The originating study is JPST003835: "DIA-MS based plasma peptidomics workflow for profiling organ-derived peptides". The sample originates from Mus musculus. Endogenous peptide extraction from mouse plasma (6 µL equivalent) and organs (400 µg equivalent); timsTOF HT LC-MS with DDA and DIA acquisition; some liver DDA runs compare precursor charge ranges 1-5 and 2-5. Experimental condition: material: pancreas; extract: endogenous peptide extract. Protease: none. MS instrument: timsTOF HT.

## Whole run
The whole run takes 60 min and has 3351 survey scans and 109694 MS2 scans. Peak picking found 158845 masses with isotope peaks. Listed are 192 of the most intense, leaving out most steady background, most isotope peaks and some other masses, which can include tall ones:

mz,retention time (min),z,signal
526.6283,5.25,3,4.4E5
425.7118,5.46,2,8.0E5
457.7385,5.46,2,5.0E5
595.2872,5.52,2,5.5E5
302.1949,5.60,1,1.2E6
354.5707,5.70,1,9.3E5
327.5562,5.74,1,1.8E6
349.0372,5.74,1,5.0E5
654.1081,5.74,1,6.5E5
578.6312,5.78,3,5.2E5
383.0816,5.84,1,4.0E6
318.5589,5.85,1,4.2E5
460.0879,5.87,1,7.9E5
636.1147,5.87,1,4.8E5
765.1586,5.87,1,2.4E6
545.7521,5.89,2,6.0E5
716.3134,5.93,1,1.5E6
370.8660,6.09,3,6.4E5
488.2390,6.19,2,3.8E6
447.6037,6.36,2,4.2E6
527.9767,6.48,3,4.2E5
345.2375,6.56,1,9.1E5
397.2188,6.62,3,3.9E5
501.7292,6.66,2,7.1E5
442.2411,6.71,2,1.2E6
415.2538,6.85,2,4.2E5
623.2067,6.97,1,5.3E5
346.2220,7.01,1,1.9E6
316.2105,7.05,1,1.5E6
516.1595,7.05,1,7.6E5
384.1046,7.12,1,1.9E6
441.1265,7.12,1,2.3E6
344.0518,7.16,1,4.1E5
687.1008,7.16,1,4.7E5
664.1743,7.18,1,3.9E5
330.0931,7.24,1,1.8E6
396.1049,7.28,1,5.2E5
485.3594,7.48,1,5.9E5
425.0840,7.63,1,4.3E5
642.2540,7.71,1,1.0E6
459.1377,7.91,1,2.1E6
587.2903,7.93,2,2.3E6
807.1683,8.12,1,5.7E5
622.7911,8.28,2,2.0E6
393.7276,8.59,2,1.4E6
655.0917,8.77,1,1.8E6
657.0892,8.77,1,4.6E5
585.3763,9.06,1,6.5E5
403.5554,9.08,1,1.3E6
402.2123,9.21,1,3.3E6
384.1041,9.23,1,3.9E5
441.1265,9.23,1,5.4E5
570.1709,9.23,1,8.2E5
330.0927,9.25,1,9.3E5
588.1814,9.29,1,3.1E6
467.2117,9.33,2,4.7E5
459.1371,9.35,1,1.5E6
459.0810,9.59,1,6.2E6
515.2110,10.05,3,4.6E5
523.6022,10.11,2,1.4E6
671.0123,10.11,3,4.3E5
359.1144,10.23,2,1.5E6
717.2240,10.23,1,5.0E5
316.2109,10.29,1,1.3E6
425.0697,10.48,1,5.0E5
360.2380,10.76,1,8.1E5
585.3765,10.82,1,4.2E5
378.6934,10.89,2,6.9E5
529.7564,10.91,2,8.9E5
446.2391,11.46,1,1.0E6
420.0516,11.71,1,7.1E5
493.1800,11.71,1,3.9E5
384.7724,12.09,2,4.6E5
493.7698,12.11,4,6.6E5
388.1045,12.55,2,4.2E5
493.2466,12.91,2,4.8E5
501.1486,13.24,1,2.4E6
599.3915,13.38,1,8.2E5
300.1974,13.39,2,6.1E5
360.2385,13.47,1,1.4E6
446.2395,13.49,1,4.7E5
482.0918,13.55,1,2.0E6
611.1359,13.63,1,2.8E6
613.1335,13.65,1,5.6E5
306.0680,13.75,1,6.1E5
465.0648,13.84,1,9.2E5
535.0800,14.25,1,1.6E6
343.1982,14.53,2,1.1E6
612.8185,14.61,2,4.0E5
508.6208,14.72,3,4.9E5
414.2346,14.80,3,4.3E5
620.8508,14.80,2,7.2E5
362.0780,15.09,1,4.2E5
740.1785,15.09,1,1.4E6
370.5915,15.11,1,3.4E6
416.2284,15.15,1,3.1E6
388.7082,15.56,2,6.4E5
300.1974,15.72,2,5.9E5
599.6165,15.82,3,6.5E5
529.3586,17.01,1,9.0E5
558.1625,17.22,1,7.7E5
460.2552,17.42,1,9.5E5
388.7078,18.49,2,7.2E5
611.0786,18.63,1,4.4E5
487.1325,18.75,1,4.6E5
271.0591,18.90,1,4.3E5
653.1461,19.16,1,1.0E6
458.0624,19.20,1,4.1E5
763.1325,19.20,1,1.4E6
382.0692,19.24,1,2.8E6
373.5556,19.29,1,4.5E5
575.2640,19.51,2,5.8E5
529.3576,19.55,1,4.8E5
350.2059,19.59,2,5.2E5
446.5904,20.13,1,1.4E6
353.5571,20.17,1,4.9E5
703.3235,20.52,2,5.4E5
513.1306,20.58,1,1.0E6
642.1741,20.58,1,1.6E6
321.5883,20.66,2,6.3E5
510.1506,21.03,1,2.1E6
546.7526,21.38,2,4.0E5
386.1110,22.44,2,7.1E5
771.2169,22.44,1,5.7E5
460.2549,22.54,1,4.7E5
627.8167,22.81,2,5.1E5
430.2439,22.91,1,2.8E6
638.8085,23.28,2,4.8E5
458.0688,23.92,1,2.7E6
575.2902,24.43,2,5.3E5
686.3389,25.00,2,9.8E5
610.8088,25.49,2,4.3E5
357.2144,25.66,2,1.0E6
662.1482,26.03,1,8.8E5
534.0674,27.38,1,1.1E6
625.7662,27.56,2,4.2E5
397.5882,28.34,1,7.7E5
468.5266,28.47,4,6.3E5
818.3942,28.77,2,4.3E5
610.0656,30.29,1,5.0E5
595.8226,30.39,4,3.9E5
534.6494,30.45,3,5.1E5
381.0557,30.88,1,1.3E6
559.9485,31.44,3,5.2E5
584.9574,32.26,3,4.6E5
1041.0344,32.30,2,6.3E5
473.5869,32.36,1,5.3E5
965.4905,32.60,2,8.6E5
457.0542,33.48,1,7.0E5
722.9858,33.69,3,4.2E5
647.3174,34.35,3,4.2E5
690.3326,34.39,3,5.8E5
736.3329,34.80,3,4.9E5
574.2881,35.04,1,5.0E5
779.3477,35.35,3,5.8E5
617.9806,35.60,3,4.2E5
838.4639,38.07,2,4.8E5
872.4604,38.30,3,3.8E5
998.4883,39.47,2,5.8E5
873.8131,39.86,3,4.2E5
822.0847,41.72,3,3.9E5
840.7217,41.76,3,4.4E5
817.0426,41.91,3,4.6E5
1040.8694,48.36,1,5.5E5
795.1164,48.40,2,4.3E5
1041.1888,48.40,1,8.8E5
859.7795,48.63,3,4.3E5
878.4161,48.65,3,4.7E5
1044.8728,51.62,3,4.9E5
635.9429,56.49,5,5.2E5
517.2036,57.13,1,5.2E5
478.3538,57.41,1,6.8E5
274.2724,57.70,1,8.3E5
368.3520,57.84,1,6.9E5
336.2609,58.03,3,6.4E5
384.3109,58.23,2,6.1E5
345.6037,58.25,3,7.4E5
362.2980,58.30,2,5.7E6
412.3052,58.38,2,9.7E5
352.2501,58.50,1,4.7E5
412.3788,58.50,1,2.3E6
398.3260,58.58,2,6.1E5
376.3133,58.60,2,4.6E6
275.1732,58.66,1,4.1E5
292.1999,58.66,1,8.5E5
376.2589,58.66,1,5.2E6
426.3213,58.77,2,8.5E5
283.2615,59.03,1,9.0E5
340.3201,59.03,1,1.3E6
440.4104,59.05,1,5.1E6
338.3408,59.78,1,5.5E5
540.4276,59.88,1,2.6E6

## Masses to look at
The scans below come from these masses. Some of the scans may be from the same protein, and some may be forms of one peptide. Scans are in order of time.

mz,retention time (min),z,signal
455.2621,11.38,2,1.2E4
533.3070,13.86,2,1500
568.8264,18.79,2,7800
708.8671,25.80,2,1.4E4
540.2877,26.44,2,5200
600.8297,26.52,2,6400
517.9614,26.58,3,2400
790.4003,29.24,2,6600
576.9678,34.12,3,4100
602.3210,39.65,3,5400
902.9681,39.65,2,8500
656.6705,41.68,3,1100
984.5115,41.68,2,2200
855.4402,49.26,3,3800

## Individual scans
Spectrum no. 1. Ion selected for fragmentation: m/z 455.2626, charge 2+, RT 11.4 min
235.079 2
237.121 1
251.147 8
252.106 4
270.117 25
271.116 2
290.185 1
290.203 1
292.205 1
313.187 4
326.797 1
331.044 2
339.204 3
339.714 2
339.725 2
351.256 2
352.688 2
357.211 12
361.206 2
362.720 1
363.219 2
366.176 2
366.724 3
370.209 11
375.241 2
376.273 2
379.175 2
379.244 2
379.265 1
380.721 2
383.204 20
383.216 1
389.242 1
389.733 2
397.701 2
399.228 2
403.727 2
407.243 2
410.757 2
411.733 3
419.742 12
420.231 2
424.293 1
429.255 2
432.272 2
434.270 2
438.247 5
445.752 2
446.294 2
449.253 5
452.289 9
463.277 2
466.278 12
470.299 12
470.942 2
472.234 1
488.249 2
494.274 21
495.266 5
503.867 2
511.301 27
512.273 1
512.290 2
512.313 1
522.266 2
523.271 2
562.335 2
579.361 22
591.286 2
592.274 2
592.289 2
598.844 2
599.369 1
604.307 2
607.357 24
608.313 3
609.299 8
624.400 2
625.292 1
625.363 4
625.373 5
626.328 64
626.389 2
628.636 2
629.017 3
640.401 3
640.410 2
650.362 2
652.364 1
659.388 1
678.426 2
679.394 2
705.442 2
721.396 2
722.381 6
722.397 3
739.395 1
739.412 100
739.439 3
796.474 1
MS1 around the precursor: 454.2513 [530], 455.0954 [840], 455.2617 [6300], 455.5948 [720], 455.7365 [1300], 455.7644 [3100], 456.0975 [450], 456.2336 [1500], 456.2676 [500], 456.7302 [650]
Peptide call: AVLDKLHN
Confidence: 0.99
Close rivals: n/a
From: Pancreatic alpha-amylase 2a5 (Amy2a5, P00688)
Explained peaks: 270.117 y2 | 357.211 int. LDK | 361.206 y6-H2O 2+ | 366.176 y3-NH3 | 370.209 y6 2+ | 379.244 int. KLH | 380.721 b7-NH3 2+ | 383.204 y3 | 389.242 b7 2+ | 399.228 b4 | 419.742 y7 2+ | 470.299 int. LDKL | 494.274 y4-NH3 | 511.301 y4 | 608.313 y5-H2O | 609.299 y5-NH3 | 626.328 y5 | 640.401 b6 | 721.396 y6-H2O | 722.381 y6-NH3 | 739.412 y6

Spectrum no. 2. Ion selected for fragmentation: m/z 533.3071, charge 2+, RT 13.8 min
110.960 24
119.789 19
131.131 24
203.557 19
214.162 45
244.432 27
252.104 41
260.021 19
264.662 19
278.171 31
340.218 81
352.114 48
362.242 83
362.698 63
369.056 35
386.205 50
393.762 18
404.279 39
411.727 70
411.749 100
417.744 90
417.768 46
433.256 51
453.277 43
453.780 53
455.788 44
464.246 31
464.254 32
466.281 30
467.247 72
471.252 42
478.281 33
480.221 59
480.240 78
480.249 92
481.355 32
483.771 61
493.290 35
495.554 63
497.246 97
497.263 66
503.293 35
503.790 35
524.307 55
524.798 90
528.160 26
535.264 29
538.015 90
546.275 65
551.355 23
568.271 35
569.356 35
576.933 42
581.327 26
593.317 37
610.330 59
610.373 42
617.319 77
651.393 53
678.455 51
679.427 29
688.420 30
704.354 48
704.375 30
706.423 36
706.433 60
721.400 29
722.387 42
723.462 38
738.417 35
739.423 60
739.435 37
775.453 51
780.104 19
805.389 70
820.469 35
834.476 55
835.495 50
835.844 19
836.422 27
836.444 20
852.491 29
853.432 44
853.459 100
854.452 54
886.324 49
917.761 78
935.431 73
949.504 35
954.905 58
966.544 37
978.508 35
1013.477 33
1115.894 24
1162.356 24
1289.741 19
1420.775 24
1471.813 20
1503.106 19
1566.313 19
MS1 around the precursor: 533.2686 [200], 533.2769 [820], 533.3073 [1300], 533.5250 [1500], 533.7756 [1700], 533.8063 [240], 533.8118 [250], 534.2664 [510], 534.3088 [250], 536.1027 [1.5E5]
Peptide call: VLDKLHNLN
Confidence: 0.99
Close rivals: n/a
From: Pancreatic alpha-amylase 2a5 (Amy2a5, P00688)
Explained peaks: 480.221 y4-NH3 | 483.771 y8 2+ | 497.246 y4 | 524.307 precursor-H2O 2+ | 524.798 precursor-NH3 2+ | 551.355 b5-H2O | 569.356 b5 | 610.330 y5 | 688.420 b6-H2O | 706.423 b6 | 721.400 y6-NH3 | 738.417 y6 | 820.469 b7 | 836.422 y7-NH3 | 853.459 y7 | 949.504 y8-NH3 | 966.544 y8

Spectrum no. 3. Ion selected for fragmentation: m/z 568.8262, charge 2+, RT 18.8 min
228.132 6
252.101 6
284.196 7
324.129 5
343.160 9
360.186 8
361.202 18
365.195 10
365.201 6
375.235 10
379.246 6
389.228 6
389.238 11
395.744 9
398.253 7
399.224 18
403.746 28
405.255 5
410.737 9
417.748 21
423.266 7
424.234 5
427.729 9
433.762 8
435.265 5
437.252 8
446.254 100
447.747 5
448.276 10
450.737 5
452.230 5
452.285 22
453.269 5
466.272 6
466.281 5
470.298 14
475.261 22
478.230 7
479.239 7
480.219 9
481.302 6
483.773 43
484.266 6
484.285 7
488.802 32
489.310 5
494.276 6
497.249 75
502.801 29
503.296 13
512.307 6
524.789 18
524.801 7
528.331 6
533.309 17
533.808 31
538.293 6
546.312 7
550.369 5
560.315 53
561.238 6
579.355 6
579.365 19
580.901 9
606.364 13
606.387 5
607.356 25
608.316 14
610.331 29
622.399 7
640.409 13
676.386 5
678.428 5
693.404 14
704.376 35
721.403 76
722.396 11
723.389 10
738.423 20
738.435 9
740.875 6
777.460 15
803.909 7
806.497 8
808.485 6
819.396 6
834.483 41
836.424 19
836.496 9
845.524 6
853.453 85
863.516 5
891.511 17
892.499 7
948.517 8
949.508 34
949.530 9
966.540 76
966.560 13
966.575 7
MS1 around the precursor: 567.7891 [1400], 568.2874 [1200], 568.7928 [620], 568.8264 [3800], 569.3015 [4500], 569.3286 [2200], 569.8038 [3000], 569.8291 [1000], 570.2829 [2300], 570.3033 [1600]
Relative to scan 2, this peptide measures about 71.04 Da heavier. Shared peaks include that scan's y4, y5, y6, y7, y8 and y8 2+. Shifted by that mass: scan 2's b5 to 640.409 (b6 here), b6 to 777.460 (b7 here), b7 to 891.511 (b8 here).
Peptide call: AVLDKLHNLN
Confidence: 0.99
Close rivals: n/a
From: Pancreatic alpha-amylase 2a5 (Amy2a5, P00688)
Explained peaks: 228.132 y2-H2O | 284.196 b3 | 343.160 y3-NH3 | 360.186 y3 | 361.202 y6-NH3 2+ | 365.195 int. LHN | 379.246 int. KLH | 389.238 b7 2+ | 399.224 b4 | 437.252 b8-H2O 2+ | 446.254 b8 2+ | 470.298 int. LDKL | 475.261 y8-NH3 2+ | 479.239 y4-H2O | 480.219 y4-NH3 | 483.773 y8 2+ | 494.276 b9-NH3 2+ | 497.249 y4 | 502.801 b9 2+ | 524.789 y9-NH3 2+ | 533.309 y9 2+ | 560.315 precursor-NH3 2+ | 610.331 y5 | 622.399 b6-H2O | 640.409 b6 | 721.403 y6-NH3 | 738.423 y6 | 777.460 b7 | 836.424 y7-NH3 | 853.453 y7 | 863.516 a8 | 891.511 b8 | 948.517 y8-H2O | 949.508 y8-NH3 | 966.540 y8

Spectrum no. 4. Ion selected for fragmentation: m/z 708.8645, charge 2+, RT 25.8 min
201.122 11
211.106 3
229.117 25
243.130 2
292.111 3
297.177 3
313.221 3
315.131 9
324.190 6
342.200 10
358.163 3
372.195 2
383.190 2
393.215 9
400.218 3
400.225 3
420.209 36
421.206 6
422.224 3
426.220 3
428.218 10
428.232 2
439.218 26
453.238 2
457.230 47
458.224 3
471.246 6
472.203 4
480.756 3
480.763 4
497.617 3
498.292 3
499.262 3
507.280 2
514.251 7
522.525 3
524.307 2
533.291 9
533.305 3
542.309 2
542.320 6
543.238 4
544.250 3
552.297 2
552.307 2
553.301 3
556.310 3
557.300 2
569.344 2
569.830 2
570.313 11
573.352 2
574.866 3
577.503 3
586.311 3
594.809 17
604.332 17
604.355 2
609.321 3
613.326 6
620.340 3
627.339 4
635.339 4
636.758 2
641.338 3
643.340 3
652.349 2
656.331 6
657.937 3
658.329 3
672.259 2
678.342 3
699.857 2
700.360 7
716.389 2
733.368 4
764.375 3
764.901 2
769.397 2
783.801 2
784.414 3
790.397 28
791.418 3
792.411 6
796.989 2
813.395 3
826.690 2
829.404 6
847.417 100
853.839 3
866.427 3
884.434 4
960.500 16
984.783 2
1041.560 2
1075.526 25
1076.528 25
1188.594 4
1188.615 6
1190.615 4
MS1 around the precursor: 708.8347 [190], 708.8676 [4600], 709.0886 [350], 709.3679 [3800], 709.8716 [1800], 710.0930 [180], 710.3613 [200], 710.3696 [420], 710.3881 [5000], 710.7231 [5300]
Peptide call: EVIDLGGEAIKGSE
Confidence: 0.99
Close rivals: n/a
From: Pancreatic alpha-amylase 2a5 (Amy2a5, P00688)
Explained peaks: 201.122 a2 | 211.106 b2-H2O | 229.117 b2 | 292.111 y3 | 313.221 int. AIK | 315.131 int. GGEA | 324.190 b3-H2O | 342.200 b3 | 420.209 y4 | 439.218 b4-H2O | 457.230 b4 | 480.756 y10 2+ | 533.291 y5 | 542.320 a5 | 552.307 b5-H2O | 570.313 b5 | 586.311 y6-H2O | 594.809 y12 2+ | 604.332 y6 | 609.321 b6-H2O | 627.339 b6 | 635.339 b13 2+ | 699.857 precursor-H2O 2+ | 700.360 precursor-NH3 2+ | 733.368 y7 | 790.397 y8 | 813.395 b8 | 829.404 y9-H2O | 847.417 y9 | 866.427 b9-H2O | 884.434 b9 | 960.500 y10 | 1075.526 y11 | 1076.528 y11 iso1 | 1188.615 y12

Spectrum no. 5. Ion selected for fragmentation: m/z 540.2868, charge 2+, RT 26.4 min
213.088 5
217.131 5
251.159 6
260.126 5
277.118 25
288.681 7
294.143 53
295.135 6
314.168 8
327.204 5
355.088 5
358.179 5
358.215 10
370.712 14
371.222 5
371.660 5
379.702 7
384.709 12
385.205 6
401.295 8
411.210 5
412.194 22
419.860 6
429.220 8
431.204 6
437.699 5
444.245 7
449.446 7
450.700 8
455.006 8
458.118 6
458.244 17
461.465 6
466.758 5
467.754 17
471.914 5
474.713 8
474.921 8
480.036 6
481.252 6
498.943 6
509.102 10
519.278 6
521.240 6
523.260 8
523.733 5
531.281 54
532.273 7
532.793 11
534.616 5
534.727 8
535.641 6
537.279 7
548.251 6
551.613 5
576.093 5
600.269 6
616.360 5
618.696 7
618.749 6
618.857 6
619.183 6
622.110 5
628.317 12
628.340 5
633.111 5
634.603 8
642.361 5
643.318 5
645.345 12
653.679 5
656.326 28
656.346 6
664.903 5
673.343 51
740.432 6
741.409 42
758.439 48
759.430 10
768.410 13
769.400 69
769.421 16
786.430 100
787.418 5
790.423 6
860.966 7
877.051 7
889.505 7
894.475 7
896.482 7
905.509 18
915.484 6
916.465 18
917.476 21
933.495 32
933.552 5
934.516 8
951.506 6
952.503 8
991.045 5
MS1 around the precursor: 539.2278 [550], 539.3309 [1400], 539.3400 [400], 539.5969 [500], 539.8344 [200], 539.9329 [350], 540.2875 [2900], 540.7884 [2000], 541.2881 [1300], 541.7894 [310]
Peptide call: QGSRPFIFQ
Confidence: 0.99
Close rivals: n/a
From: Pancreatic alpha-amylase 2a5 (Amy2a5, P00688) (or a close relative)
Explained peaks: 277.118 y2-NH3 | 294.143 y2 | 358.215 int. PFI | 384.709 b7-H2O 2+ | 385.205 b7-NH3 2+ | 411.210 b4-H2O | 412.194 b4-NH3 | 429.220 b4 | 458.244 b8-H2O 2+ | 531.281 precursor-H2O 2+ | 537.279 y4-NH3 | 645.345 a6 | 656.326 b6-NH3 | 673.343 b6 | 768.410 b7-H2O | 769.400 b7-NH3 | 786.430 b7 | 790.423 y6-NH3 | 894.475 y7 | 915.484 b8-H2O | 916.465 b8-NH3 | 917.476 b8-NH3 iso1 | 933.495 b8 | 951.506 y8 | 952.503 y8 iso1

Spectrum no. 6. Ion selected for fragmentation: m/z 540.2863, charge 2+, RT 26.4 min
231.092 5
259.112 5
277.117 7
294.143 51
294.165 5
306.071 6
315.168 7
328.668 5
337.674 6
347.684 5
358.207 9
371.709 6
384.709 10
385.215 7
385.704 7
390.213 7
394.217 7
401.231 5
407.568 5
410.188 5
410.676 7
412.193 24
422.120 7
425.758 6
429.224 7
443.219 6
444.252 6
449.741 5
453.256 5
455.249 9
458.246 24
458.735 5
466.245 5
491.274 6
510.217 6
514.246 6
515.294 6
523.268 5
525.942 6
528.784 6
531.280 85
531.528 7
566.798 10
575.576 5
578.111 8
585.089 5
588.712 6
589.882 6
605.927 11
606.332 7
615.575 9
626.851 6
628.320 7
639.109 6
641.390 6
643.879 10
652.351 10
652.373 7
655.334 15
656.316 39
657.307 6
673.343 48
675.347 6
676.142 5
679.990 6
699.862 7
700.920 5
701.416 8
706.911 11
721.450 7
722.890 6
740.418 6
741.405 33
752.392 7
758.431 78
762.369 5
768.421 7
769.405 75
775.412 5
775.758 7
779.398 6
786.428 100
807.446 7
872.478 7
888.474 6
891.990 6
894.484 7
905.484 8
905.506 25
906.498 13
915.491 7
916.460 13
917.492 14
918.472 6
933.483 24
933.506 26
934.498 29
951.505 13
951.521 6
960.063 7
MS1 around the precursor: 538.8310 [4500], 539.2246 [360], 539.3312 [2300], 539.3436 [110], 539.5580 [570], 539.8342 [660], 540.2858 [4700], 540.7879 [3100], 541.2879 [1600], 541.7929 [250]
The same precursor as scan 5 and at about the same time. Shared peaks include scan 5's b4, b6, b7, b8, y2, y7 and y8.
Peptide call: QGSRPFIFQ
Confidence: 0.99
Close rivals: n/a
From: Pancreatic alpha-amylase 2a5 (Amy2a5, P00688) (or a close relative)
Explained peaks: 277.117 y2-NH3 | 294.143 y2 | 384.709 b7-H2O 2+ | 401.231 int. RPF | 412.193 b4-NH3 | 429.224 b4 | 458.246 b8-H2O 2+ | 458.735 b8-NH3 2+ | 531.280 precursor-H2O 2+ | 655.334 b6-H2O | 656.316 b6-NH3 | 673.343 b6 | 758.431 a7 | 768.421 b7-H2O | 769.405 b7-NH3 | 786.428 b7 | 807.446 y6 | 894.484 y7 | 905.506 a8 | 915.491 b8-H2O | 916.460 b8-NH3 | 933.483 b8 | 951.505 y8

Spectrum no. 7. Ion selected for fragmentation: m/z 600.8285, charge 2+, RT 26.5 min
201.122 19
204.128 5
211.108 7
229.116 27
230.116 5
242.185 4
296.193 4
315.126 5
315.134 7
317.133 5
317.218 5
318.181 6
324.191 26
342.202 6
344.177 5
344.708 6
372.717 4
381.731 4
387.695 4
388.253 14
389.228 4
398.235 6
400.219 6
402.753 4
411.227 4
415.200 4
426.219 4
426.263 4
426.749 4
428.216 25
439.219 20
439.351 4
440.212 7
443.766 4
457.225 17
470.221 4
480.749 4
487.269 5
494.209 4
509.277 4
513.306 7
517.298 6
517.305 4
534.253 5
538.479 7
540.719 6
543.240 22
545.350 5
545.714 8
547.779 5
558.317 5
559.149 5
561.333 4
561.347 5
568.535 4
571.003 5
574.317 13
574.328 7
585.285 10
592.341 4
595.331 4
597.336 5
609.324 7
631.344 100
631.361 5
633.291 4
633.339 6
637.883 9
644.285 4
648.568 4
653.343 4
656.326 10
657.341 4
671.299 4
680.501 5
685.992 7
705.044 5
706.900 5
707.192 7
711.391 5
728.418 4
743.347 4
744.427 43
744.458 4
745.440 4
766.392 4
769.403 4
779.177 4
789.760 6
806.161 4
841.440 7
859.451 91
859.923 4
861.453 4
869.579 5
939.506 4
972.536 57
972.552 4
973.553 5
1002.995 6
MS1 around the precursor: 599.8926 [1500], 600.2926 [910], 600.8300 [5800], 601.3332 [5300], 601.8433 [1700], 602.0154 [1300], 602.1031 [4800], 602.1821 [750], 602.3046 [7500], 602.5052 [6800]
Against scan 4, this peptide measures about 216.07 Da lighter. The peaks in common include scan 4's b2, b3 and b4. Shifted by that mass: scan 4's y5 to 317.218 (y3 here), y6 to 388.253 (y4 here), y7 to 517.298 (y5 here), y8 to 574.317 (y6 here), y9 to 631.344 (y7 here).
Peptide call: EVIDLGGEAIKG
Confidence: 0.99
Close rivals: n/a
From: Pancreatic alpha-amylase 2a5 (Amy2a5, P00688)
Explained peaks: 201.122 a2 | 211.108 b2-H2O | 229.116 b2 | 242.185 int. IK | 317.218 y3 | 324.191 b3-H2O | 342.202 b3 | 372.717 y8 2+ | 388.253 y4 | 439.219 b4-H2O | 457.225 b4 | 517.298 y5 | 574.317 y6 | 609.324 b6-H2O | 631.344 y7 | 744.427 y8 | 841.440 y9-H2O | 859.451 y9 | 972.536 y10

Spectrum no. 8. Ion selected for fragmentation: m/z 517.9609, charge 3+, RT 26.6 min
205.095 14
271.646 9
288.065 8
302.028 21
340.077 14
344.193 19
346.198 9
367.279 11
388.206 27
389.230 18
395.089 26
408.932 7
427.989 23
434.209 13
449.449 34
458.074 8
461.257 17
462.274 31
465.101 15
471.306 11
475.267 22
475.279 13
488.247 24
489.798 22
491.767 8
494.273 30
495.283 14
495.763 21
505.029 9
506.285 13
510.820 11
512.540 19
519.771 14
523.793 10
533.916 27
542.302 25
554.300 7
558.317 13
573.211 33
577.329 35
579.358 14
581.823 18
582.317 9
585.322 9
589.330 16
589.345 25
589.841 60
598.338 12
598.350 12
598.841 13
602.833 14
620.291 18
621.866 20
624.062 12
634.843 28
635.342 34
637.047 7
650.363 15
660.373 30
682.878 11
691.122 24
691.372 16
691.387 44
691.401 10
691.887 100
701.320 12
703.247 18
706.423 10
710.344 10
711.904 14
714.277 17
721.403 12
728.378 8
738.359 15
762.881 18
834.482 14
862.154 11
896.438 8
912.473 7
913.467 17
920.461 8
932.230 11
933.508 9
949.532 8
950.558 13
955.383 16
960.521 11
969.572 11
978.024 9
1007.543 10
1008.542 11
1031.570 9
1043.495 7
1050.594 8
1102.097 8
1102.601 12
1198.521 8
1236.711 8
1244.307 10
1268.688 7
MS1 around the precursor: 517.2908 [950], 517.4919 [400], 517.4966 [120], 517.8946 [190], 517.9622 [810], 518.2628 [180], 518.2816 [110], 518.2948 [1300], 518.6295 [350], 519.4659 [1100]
Relative to scan 3, the neutral mass is about 415.22 Da heavier. Shared peaks include that scan's b7 2+. Moved by the same mass, divided by the ion's charge: scan 3's y4 to 912.473 (y7 here), y7 to 1268.688 (y10 here), y8 2+ to 691.387 (y11 2+ here).
Peptide call: AVLDKLHNLNTKW
Confidence: 0.90
Close rivals: n/a
From: Pancreatic alpha-amylase 2a5 (Amy2a5, P00688)
Explained peaks: 205.095 y1 | 388.206 y6 2+ | 389.230 b7 2+ | 461.257 y11 3+ | 577.329 y9 2+ | 634.843 y10 2+ | 635.342 y10 2+ iso1 | 682.878 y11-NH3 2+ | 691.387 y11 2+ | 912.473 y7 | 1007.543 y8-H2O | 1008.542 y8-NH3 | 1268.688 y10

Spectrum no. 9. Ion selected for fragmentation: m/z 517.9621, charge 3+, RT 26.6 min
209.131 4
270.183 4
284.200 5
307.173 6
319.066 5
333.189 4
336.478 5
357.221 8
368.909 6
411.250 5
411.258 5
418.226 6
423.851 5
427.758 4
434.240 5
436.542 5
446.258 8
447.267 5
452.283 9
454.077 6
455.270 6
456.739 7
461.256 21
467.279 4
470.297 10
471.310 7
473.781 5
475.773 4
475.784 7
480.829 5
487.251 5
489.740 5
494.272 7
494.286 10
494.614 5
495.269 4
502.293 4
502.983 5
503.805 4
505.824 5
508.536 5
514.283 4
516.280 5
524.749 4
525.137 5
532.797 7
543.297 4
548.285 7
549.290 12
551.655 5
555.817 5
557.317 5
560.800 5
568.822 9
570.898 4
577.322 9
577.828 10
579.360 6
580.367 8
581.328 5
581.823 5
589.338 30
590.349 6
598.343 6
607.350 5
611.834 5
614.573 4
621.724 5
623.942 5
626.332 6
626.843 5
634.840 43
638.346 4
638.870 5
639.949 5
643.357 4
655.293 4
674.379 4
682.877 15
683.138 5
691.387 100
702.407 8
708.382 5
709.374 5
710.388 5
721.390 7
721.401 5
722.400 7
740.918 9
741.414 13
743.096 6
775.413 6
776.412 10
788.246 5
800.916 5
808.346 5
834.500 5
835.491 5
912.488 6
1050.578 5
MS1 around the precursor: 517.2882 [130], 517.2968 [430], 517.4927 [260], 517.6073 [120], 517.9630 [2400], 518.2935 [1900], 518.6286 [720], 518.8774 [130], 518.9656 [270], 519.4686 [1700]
The same precursor as scan 8 and at about the same time. Shared peaks include scan 8's y9 2+, y10 2+, y11 2+ and y11 3+.
Peptide call: AVLDKLHNLNTKW
Confidence: 0.99
Close rivals: n/a
From: Pancreatic alpha-amylase 2a5 (Amy2a5, P00688)
Explained peaks: 284.200 b3 | 333.189 y2 | 434.240 y3 | 446.258 b8 2+ | 456.739 y7 2+ | 461.256 y11 3+ | 470.297 int. LDKL | 494.272 int. DKLH | 494.286 b9-NH3 2+ | 548.285 y4 | 568.822 y9-NH3 2+ | 577.322 y9 2+ | 577.828 y9 2+ iso1 | 626.332 y10-NH3 2+ | 634.840 y10 2+ | 643.357 y5-H2O | 674.379 b12 2+ | 682.877 y11-NH3 2+ | 691.387 y11 2+ | 740.918 y12 2+ | 741.414 y12 2+ iso1 | 775.413 y6

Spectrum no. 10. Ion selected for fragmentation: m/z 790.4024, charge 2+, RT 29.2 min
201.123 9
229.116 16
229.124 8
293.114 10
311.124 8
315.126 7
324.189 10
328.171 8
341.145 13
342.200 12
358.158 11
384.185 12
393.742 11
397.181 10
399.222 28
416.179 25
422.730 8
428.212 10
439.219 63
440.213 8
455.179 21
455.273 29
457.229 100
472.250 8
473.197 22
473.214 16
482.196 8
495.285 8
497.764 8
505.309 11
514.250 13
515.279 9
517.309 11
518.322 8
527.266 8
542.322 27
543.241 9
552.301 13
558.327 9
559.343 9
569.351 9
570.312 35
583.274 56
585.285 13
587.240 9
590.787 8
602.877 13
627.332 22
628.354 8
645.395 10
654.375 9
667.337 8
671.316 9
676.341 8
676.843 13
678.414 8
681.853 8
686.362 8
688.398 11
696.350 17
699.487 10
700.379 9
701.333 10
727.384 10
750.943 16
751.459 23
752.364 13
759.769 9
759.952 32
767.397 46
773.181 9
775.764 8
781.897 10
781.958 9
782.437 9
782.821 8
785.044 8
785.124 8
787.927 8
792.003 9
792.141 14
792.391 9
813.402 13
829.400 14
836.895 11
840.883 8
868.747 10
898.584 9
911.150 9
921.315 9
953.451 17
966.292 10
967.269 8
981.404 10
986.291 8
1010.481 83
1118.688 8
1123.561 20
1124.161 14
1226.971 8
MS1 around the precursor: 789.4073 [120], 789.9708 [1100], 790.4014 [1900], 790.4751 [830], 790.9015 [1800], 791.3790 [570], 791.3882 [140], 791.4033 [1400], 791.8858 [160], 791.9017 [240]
Relative to scan 4, this peptide measures about 163.08 Da heavier. Recurring here: scan 4's b2, b3, b4, b5, b6 and b8. Moved by the same mass: that scan's y3 to 455.179 (y4 here), y4 to 583.274 (y5 here), y6 to 767.397 (y7 here), y8 to 953.451 (y9 here), y9 to 1010.481 (y10 here).
Peptide call: EVIDLGGEAIKGSEY
Confidence: 0.99
Close rivals: n/a
From: Pancreatic alpha-amylase 2a5 (Amy2a5, P00688)
Explained peaks: 201.123 a2 | 229.116 b2 | 293.114 y2-H2O | 311.124 y2 | 324.189 b3-H2O | 342.200 b3 | 399.222 int. IDLG | 439.219 b4-H2O | 440.213 y8-NH3 2+ | 455.179 y4 | 457.229 b4 | 542.322 a5 | 552.301 b5-H2O | 570.312 b5 | 583.274 y5 | 627.332 b6 | 667.337 y13-H2O 2+ | 676.341 y13 2+ | 676.843 y13 2+ iso1 | 696.350 y6 | 767.397 y7 | 781.897 precursor-NH3 2+ | 813.402 b8 | 953.451 y9 | 1010.481 y10 | 1123.561 y11

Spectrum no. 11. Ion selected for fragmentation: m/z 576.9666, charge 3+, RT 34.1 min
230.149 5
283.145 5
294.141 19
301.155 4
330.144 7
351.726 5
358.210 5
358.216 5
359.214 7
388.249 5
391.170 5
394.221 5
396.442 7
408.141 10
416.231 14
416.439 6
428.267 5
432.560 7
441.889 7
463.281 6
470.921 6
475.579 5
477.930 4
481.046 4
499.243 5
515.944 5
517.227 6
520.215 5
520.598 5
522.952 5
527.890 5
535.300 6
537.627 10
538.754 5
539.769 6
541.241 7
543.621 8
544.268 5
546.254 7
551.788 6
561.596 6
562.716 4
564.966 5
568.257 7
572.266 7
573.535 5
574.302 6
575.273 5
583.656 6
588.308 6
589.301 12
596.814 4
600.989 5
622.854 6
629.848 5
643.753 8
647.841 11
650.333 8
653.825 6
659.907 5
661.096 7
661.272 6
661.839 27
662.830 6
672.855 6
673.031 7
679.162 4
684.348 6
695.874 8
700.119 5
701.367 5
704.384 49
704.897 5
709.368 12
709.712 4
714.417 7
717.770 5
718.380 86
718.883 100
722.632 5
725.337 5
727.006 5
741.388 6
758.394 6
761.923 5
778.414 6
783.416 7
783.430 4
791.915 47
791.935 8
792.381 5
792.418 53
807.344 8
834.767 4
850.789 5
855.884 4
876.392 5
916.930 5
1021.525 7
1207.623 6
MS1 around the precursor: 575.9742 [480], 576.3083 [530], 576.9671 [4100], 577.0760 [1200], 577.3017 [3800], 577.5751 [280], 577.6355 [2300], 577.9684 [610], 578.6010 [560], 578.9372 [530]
Peptide call: TKWFSQGSRPFIFQ
Confidence: 0.99
Close rivals: n/a
From: Pancreatic alpha-amylase 2a5 (Amy2a5, P00688) (or a close relative)
Explained peaks: 230.149 b2 | 358.216 int. PFI | 416.231 b3 | 588.308 b10 2+ | 650.333 b5 | 661.839 b11 2+ | 718.380 b12 2+ | 718.883 b12 2+ iso1 | 791.915 b13 2+ | 792.418 b13 2+ iso1

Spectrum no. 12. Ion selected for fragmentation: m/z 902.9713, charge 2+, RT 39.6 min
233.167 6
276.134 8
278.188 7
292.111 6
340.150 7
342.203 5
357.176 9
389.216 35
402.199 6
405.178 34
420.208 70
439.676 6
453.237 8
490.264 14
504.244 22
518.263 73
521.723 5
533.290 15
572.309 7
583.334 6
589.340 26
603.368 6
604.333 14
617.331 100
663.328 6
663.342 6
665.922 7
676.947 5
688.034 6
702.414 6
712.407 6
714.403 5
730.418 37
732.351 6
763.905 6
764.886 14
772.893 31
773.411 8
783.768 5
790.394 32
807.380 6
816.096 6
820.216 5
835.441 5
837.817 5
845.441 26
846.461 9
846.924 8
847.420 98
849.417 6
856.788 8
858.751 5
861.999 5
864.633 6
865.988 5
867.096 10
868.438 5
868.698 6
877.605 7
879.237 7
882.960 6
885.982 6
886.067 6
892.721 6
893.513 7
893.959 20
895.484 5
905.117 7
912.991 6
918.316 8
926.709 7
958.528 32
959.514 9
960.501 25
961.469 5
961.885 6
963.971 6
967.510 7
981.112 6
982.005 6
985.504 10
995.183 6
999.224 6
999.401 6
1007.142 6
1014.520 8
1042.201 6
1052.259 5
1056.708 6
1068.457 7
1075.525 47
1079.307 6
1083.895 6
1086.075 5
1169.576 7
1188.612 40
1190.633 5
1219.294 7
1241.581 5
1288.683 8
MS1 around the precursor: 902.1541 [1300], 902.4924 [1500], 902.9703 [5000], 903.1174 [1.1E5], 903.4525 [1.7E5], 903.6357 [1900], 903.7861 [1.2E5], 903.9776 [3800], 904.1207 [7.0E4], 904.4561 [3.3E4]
Relative to scan 4, this peptide measures about 388.21 Da heavier. Shared peaks include that scan's y4, y5, y6, y8, y9, y10, y11 and y12. Shifted by that mass: that scan's b2 to 617.331 (b5 here), b3 to 730.418 (b6 here), b4 to 845.441 (b7 here), b5 to 958.528 (b8 here).
Peptide call: IFQEVIDLGGEAIKGSE
Confidence: 0.99
Close rivals: n/a
From: Pancreatic alpha-amylase 2a5 (Amy2a5, P00688)
Explained peaks: 233.167 a2 | 276.134 int. FQ | 292.111 y3 | 342.203 int. EVI | 357.176 int. QEV | 389.216 b3 | 402.199 y4-H2O | 405.178 int. FQE | 420.208 y4 | 490.264 a4 | 504.244 int. FQEV | 518.263 b4 | 533.290 y5 | 604.333 y6 | 617.331 b5 | 702.414 a6 | 712.407 b6-H2O | 730.418 b6 | 772.893 y15 2+ | 790.394 y8 | 845.441 b7 | 847.420 y9 | 893.959 precursor-H2O 2+ | 958.528 b8 | 960.501 y10 | 1075.525 y11 | 1188.612 y12

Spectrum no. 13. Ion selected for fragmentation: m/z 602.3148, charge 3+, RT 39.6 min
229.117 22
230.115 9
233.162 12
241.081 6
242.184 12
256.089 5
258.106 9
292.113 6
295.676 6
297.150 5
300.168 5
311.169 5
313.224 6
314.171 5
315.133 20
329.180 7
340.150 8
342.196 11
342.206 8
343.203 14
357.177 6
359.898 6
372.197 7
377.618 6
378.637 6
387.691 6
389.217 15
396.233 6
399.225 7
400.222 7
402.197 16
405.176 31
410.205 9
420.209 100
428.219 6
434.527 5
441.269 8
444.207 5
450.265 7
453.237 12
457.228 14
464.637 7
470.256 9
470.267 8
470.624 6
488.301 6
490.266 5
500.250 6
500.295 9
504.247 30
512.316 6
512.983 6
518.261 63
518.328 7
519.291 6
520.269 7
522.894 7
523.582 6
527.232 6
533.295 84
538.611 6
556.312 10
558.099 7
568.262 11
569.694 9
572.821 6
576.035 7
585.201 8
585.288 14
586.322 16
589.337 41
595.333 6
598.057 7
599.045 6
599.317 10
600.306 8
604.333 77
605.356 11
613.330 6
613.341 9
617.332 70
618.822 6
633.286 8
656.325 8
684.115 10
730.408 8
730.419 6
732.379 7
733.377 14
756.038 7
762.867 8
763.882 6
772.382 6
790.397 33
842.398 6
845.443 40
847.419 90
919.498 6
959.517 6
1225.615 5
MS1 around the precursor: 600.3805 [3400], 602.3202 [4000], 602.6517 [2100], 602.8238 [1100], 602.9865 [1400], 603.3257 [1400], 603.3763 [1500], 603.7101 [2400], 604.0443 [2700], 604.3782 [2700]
The same neutral mass as scan 12, in a different charge state and at about the same time. The peaks in common include that scan's b6, b7, y3, y4, y5, y6, y8 and y9.
Peptide call: IFQEVIDLGGEAIKGSE
Confidence: 0.99
Close rivals: n/a
From: Pancreatic alpha-amylase 2a5 (Amy2a5, P00688)
Explained peaks: 233.162 a2 | 292.113 y3 | 313.224 int. AIK | 314.171 int. EAI | 315.133 int. GGEA | 342.206 int. EVI | 357.177 int. QEV | 372.197 b3-NH3 | 389.217 b3 | 399.225 int. IDLG | 402.197 y4-H2O | 405.176 int. FQE | 420.209 y4 | 441.269 int. VIDL | 457.228 int. EVID | 490.266 a4 | 500.250 b4-H2O | 504.247 int. FQEV | 518.261 b4 | 533.295 y5 | 586.322 y6-H2O | 589.337 a5 | 599.317 b5-H2O | 600.306 b5-NH3 | 604.333 y6 | 617.332 b5 | 730.408 b6 | 733.377 y7 | 772.382 y8-H2O | 790.397 y8 | 845.443 b7 | 847.419 y9

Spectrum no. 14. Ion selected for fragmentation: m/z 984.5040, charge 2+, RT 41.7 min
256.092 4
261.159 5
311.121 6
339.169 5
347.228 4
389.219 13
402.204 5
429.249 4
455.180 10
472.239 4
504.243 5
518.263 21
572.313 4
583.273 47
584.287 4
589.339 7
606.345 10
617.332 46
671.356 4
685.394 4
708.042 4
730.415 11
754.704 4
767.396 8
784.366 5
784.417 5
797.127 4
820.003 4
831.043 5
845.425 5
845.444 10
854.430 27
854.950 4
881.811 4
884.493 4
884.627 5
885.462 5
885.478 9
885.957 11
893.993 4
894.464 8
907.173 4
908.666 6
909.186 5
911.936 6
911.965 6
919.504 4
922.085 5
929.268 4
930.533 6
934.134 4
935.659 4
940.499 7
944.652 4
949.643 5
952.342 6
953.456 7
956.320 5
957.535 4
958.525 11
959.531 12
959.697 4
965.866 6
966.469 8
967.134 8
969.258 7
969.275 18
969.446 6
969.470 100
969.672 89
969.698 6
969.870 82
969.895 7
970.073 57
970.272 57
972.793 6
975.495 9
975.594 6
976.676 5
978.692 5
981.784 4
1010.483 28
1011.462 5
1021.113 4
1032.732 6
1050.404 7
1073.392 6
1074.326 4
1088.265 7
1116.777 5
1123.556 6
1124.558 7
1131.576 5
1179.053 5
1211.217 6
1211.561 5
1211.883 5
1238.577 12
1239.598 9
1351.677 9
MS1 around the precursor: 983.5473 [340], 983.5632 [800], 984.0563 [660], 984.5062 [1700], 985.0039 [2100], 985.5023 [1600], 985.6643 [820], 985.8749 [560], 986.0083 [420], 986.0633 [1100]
Compared with scan 12, this peptide measures about 163.07 Da heavier. Recurring here: scan 12's b3, b4, b5, b6, b7 and b8. Shifted by that mass: that scan's y3 to 455.180 (y4 here), y4 to 583.273 (y5 here), y6 to 767.396 (y7 here), y8 to 953.456 (y9 here), y9 to 1010.483 (y10 here).
Peptide call: IFQEVIDLGGEAIKGSEY
Confidence: 0.99
Close rivals: n/a
From: Pancreatic alpha-amylase 2a5 (Amy2a5, P00688)
Explained peaks: 261.159 b2 | 311.121 y2 | 389.219 b3 | 455.180 y4 | 504.243 int. FQEV | 518.263 b4 | 583.273 y5 | 589.339 a5 | 617.332 b5 | 730.415 b6 | 767.396 y7 | 845.425 y16-H2O 2+ | 845.444 b7 | 854.430 y16 2+ | 885.462 b17-NH3 2+ | 930.533 a8 | 953.456 y9 | 958.525 b8 | 959.531 b8 iso1 | 975.495 precursor-H2O 2+ | 1010.483 y10 | 1123.556 y11 | 1124.558 y11 iso1 | 1238.577 y12 | 1351.677 y13

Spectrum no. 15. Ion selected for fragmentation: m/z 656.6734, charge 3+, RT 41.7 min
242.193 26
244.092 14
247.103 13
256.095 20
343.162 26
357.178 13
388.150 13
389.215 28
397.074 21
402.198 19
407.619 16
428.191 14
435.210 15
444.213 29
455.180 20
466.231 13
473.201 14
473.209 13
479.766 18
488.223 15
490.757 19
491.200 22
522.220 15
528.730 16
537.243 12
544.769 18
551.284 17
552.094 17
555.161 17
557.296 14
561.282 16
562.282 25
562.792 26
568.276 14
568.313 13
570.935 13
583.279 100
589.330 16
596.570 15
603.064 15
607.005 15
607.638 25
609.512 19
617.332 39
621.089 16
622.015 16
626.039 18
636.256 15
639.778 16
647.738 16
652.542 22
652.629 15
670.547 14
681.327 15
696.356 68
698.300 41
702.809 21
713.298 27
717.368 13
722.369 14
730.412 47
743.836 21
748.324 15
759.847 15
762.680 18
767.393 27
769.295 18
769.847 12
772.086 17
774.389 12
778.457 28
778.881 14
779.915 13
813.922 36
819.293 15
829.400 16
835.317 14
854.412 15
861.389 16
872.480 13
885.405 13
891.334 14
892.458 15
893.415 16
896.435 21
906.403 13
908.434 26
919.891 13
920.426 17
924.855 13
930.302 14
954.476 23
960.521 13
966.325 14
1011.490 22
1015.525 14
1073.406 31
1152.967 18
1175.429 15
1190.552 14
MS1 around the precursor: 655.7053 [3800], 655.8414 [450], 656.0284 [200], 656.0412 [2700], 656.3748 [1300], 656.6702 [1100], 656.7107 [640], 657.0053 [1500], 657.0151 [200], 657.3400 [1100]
Same neutral mass as scan 14, at another charge and at about the same time. Shared peaks include scan 14's b3, b5, b6, y4, y5, y7 and y16 2+.
Peptide call: IFQEVIDLGGEAIKGSEY
Confidence: 0.99
Close rivals: n/a
From: Pancreatic alpha-amylase 2a5 (Amy2a5, P00688)
Explained peaks: 244.092 int. GGE | 343.162 int. DLGG | 357.178 int. QEV | 389.215 b3 | 402.198 int. KGSE | 455.180 y4 | 562.282 y11 2+ | 583.279 y5 | 589.330 a5 | 617.332 b5 | 696.356 y6 | 717.368 y14-NH3 2+ | 730.412 b6 | 767.393 y7 | 854.412 y16 2+ | 896.435 y8

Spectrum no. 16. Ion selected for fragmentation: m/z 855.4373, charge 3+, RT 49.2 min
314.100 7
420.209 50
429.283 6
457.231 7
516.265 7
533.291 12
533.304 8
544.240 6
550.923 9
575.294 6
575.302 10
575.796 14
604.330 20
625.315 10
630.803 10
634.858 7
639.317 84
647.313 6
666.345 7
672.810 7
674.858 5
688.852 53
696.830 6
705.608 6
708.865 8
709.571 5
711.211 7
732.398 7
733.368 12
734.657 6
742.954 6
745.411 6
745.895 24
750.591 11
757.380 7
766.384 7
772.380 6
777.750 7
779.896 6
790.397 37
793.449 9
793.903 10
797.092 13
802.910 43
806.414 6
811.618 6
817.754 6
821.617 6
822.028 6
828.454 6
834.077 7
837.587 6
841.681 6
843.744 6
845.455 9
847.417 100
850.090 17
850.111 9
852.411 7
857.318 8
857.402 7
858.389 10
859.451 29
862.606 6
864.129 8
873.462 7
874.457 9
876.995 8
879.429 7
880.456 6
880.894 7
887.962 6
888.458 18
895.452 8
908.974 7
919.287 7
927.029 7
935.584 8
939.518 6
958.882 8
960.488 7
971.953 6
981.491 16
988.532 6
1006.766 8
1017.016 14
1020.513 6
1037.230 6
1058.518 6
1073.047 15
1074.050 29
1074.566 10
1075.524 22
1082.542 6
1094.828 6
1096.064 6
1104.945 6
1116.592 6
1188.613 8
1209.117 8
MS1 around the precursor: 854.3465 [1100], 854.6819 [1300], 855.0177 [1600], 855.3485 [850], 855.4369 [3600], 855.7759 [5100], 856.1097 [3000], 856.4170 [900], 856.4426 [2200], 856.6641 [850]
Relative to scan 12, this peptide measures about 759.36 Da heavier. Recurring here: scan 12's y4, y5, y6, y8, y9, y10, y11 and y12.
Peptide call: SQGSRPFIFQEVIDLGGEAIKGSE
Confidence: 0.99
Close rivals: n/a
From: Pancreatic alpha-amylase 2a5 (Amy2a5, P00688)
Explained peaks: 420.209 y4 | 457.231 int. EVID | 516.265 y5-NH3 | 533.291 y5 | 604.330 y6 | 630.803 b11-NH3 2+ | 639.317 b11 2+ | 688.852 b12 2+ | 708.865 y14 2+ | 733.368 y7 | 772.380 y8-H2O | 790.397 y8 | 793.903 b14-H2O 2+ | 802.910 b14 2+ | 847.417 y9 | 859.451 b15 2+ | 873.462 b8 | 887.962 b16 2+ | 960.488 y10 | 1020.513 b9 | 1058.518 y11-NH3 | 1073.047 b20 2+ | 1075.524 y11 | 1188.613 y12 | 1209.117 b23 2+

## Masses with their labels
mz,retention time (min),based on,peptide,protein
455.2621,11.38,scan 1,AVLDKLHN,Amy2a5
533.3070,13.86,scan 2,VLDKLHNLN,Amy2a5
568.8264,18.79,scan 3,AVLDKLHNLN,Amy2a5
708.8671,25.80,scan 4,EVIDLGGEAIKGSE,Amy2a5
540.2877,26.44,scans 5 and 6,QGSRPFIFQ,Amy2a5 (or a close relative)
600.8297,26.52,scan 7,EVIDLGGEAIKG,Amy2a5
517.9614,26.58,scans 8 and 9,AVLDKLHNLNTKW,Amy2a5
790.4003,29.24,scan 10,EVIDLGGEAIKGSEY,Amy2a5
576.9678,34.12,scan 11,TKWFSQGSRPFIFQ,Amy2a5 (or a close relative)
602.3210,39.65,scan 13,IFQEVIDLGGEAIKGSE,Amy2a5
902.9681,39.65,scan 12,IFQEVIDLGGEAIKGSE,Amy2a5
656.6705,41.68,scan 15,IFQEVIDLGGEAIKGSEY,Amy2a5
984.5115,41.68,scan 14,IFQEVIDLGGEAIKGSEY,Amy2a5
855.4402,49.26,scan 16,SQGSRPFIFQEVIDLGGEAIKGSE,Amy2a5

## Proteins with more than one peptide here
- Scans 1, 2, 3, 4, 5, 6, 7, 8, 9, 10, 11, 12, 13, 14, 15 and 16: 12 peptides of Pancreatic alpha-amylase 2a5 (Amy2a5, P00688). These scans cover residues 221-259 of its 508 residues. 2 of the peptides could also come from a close relative.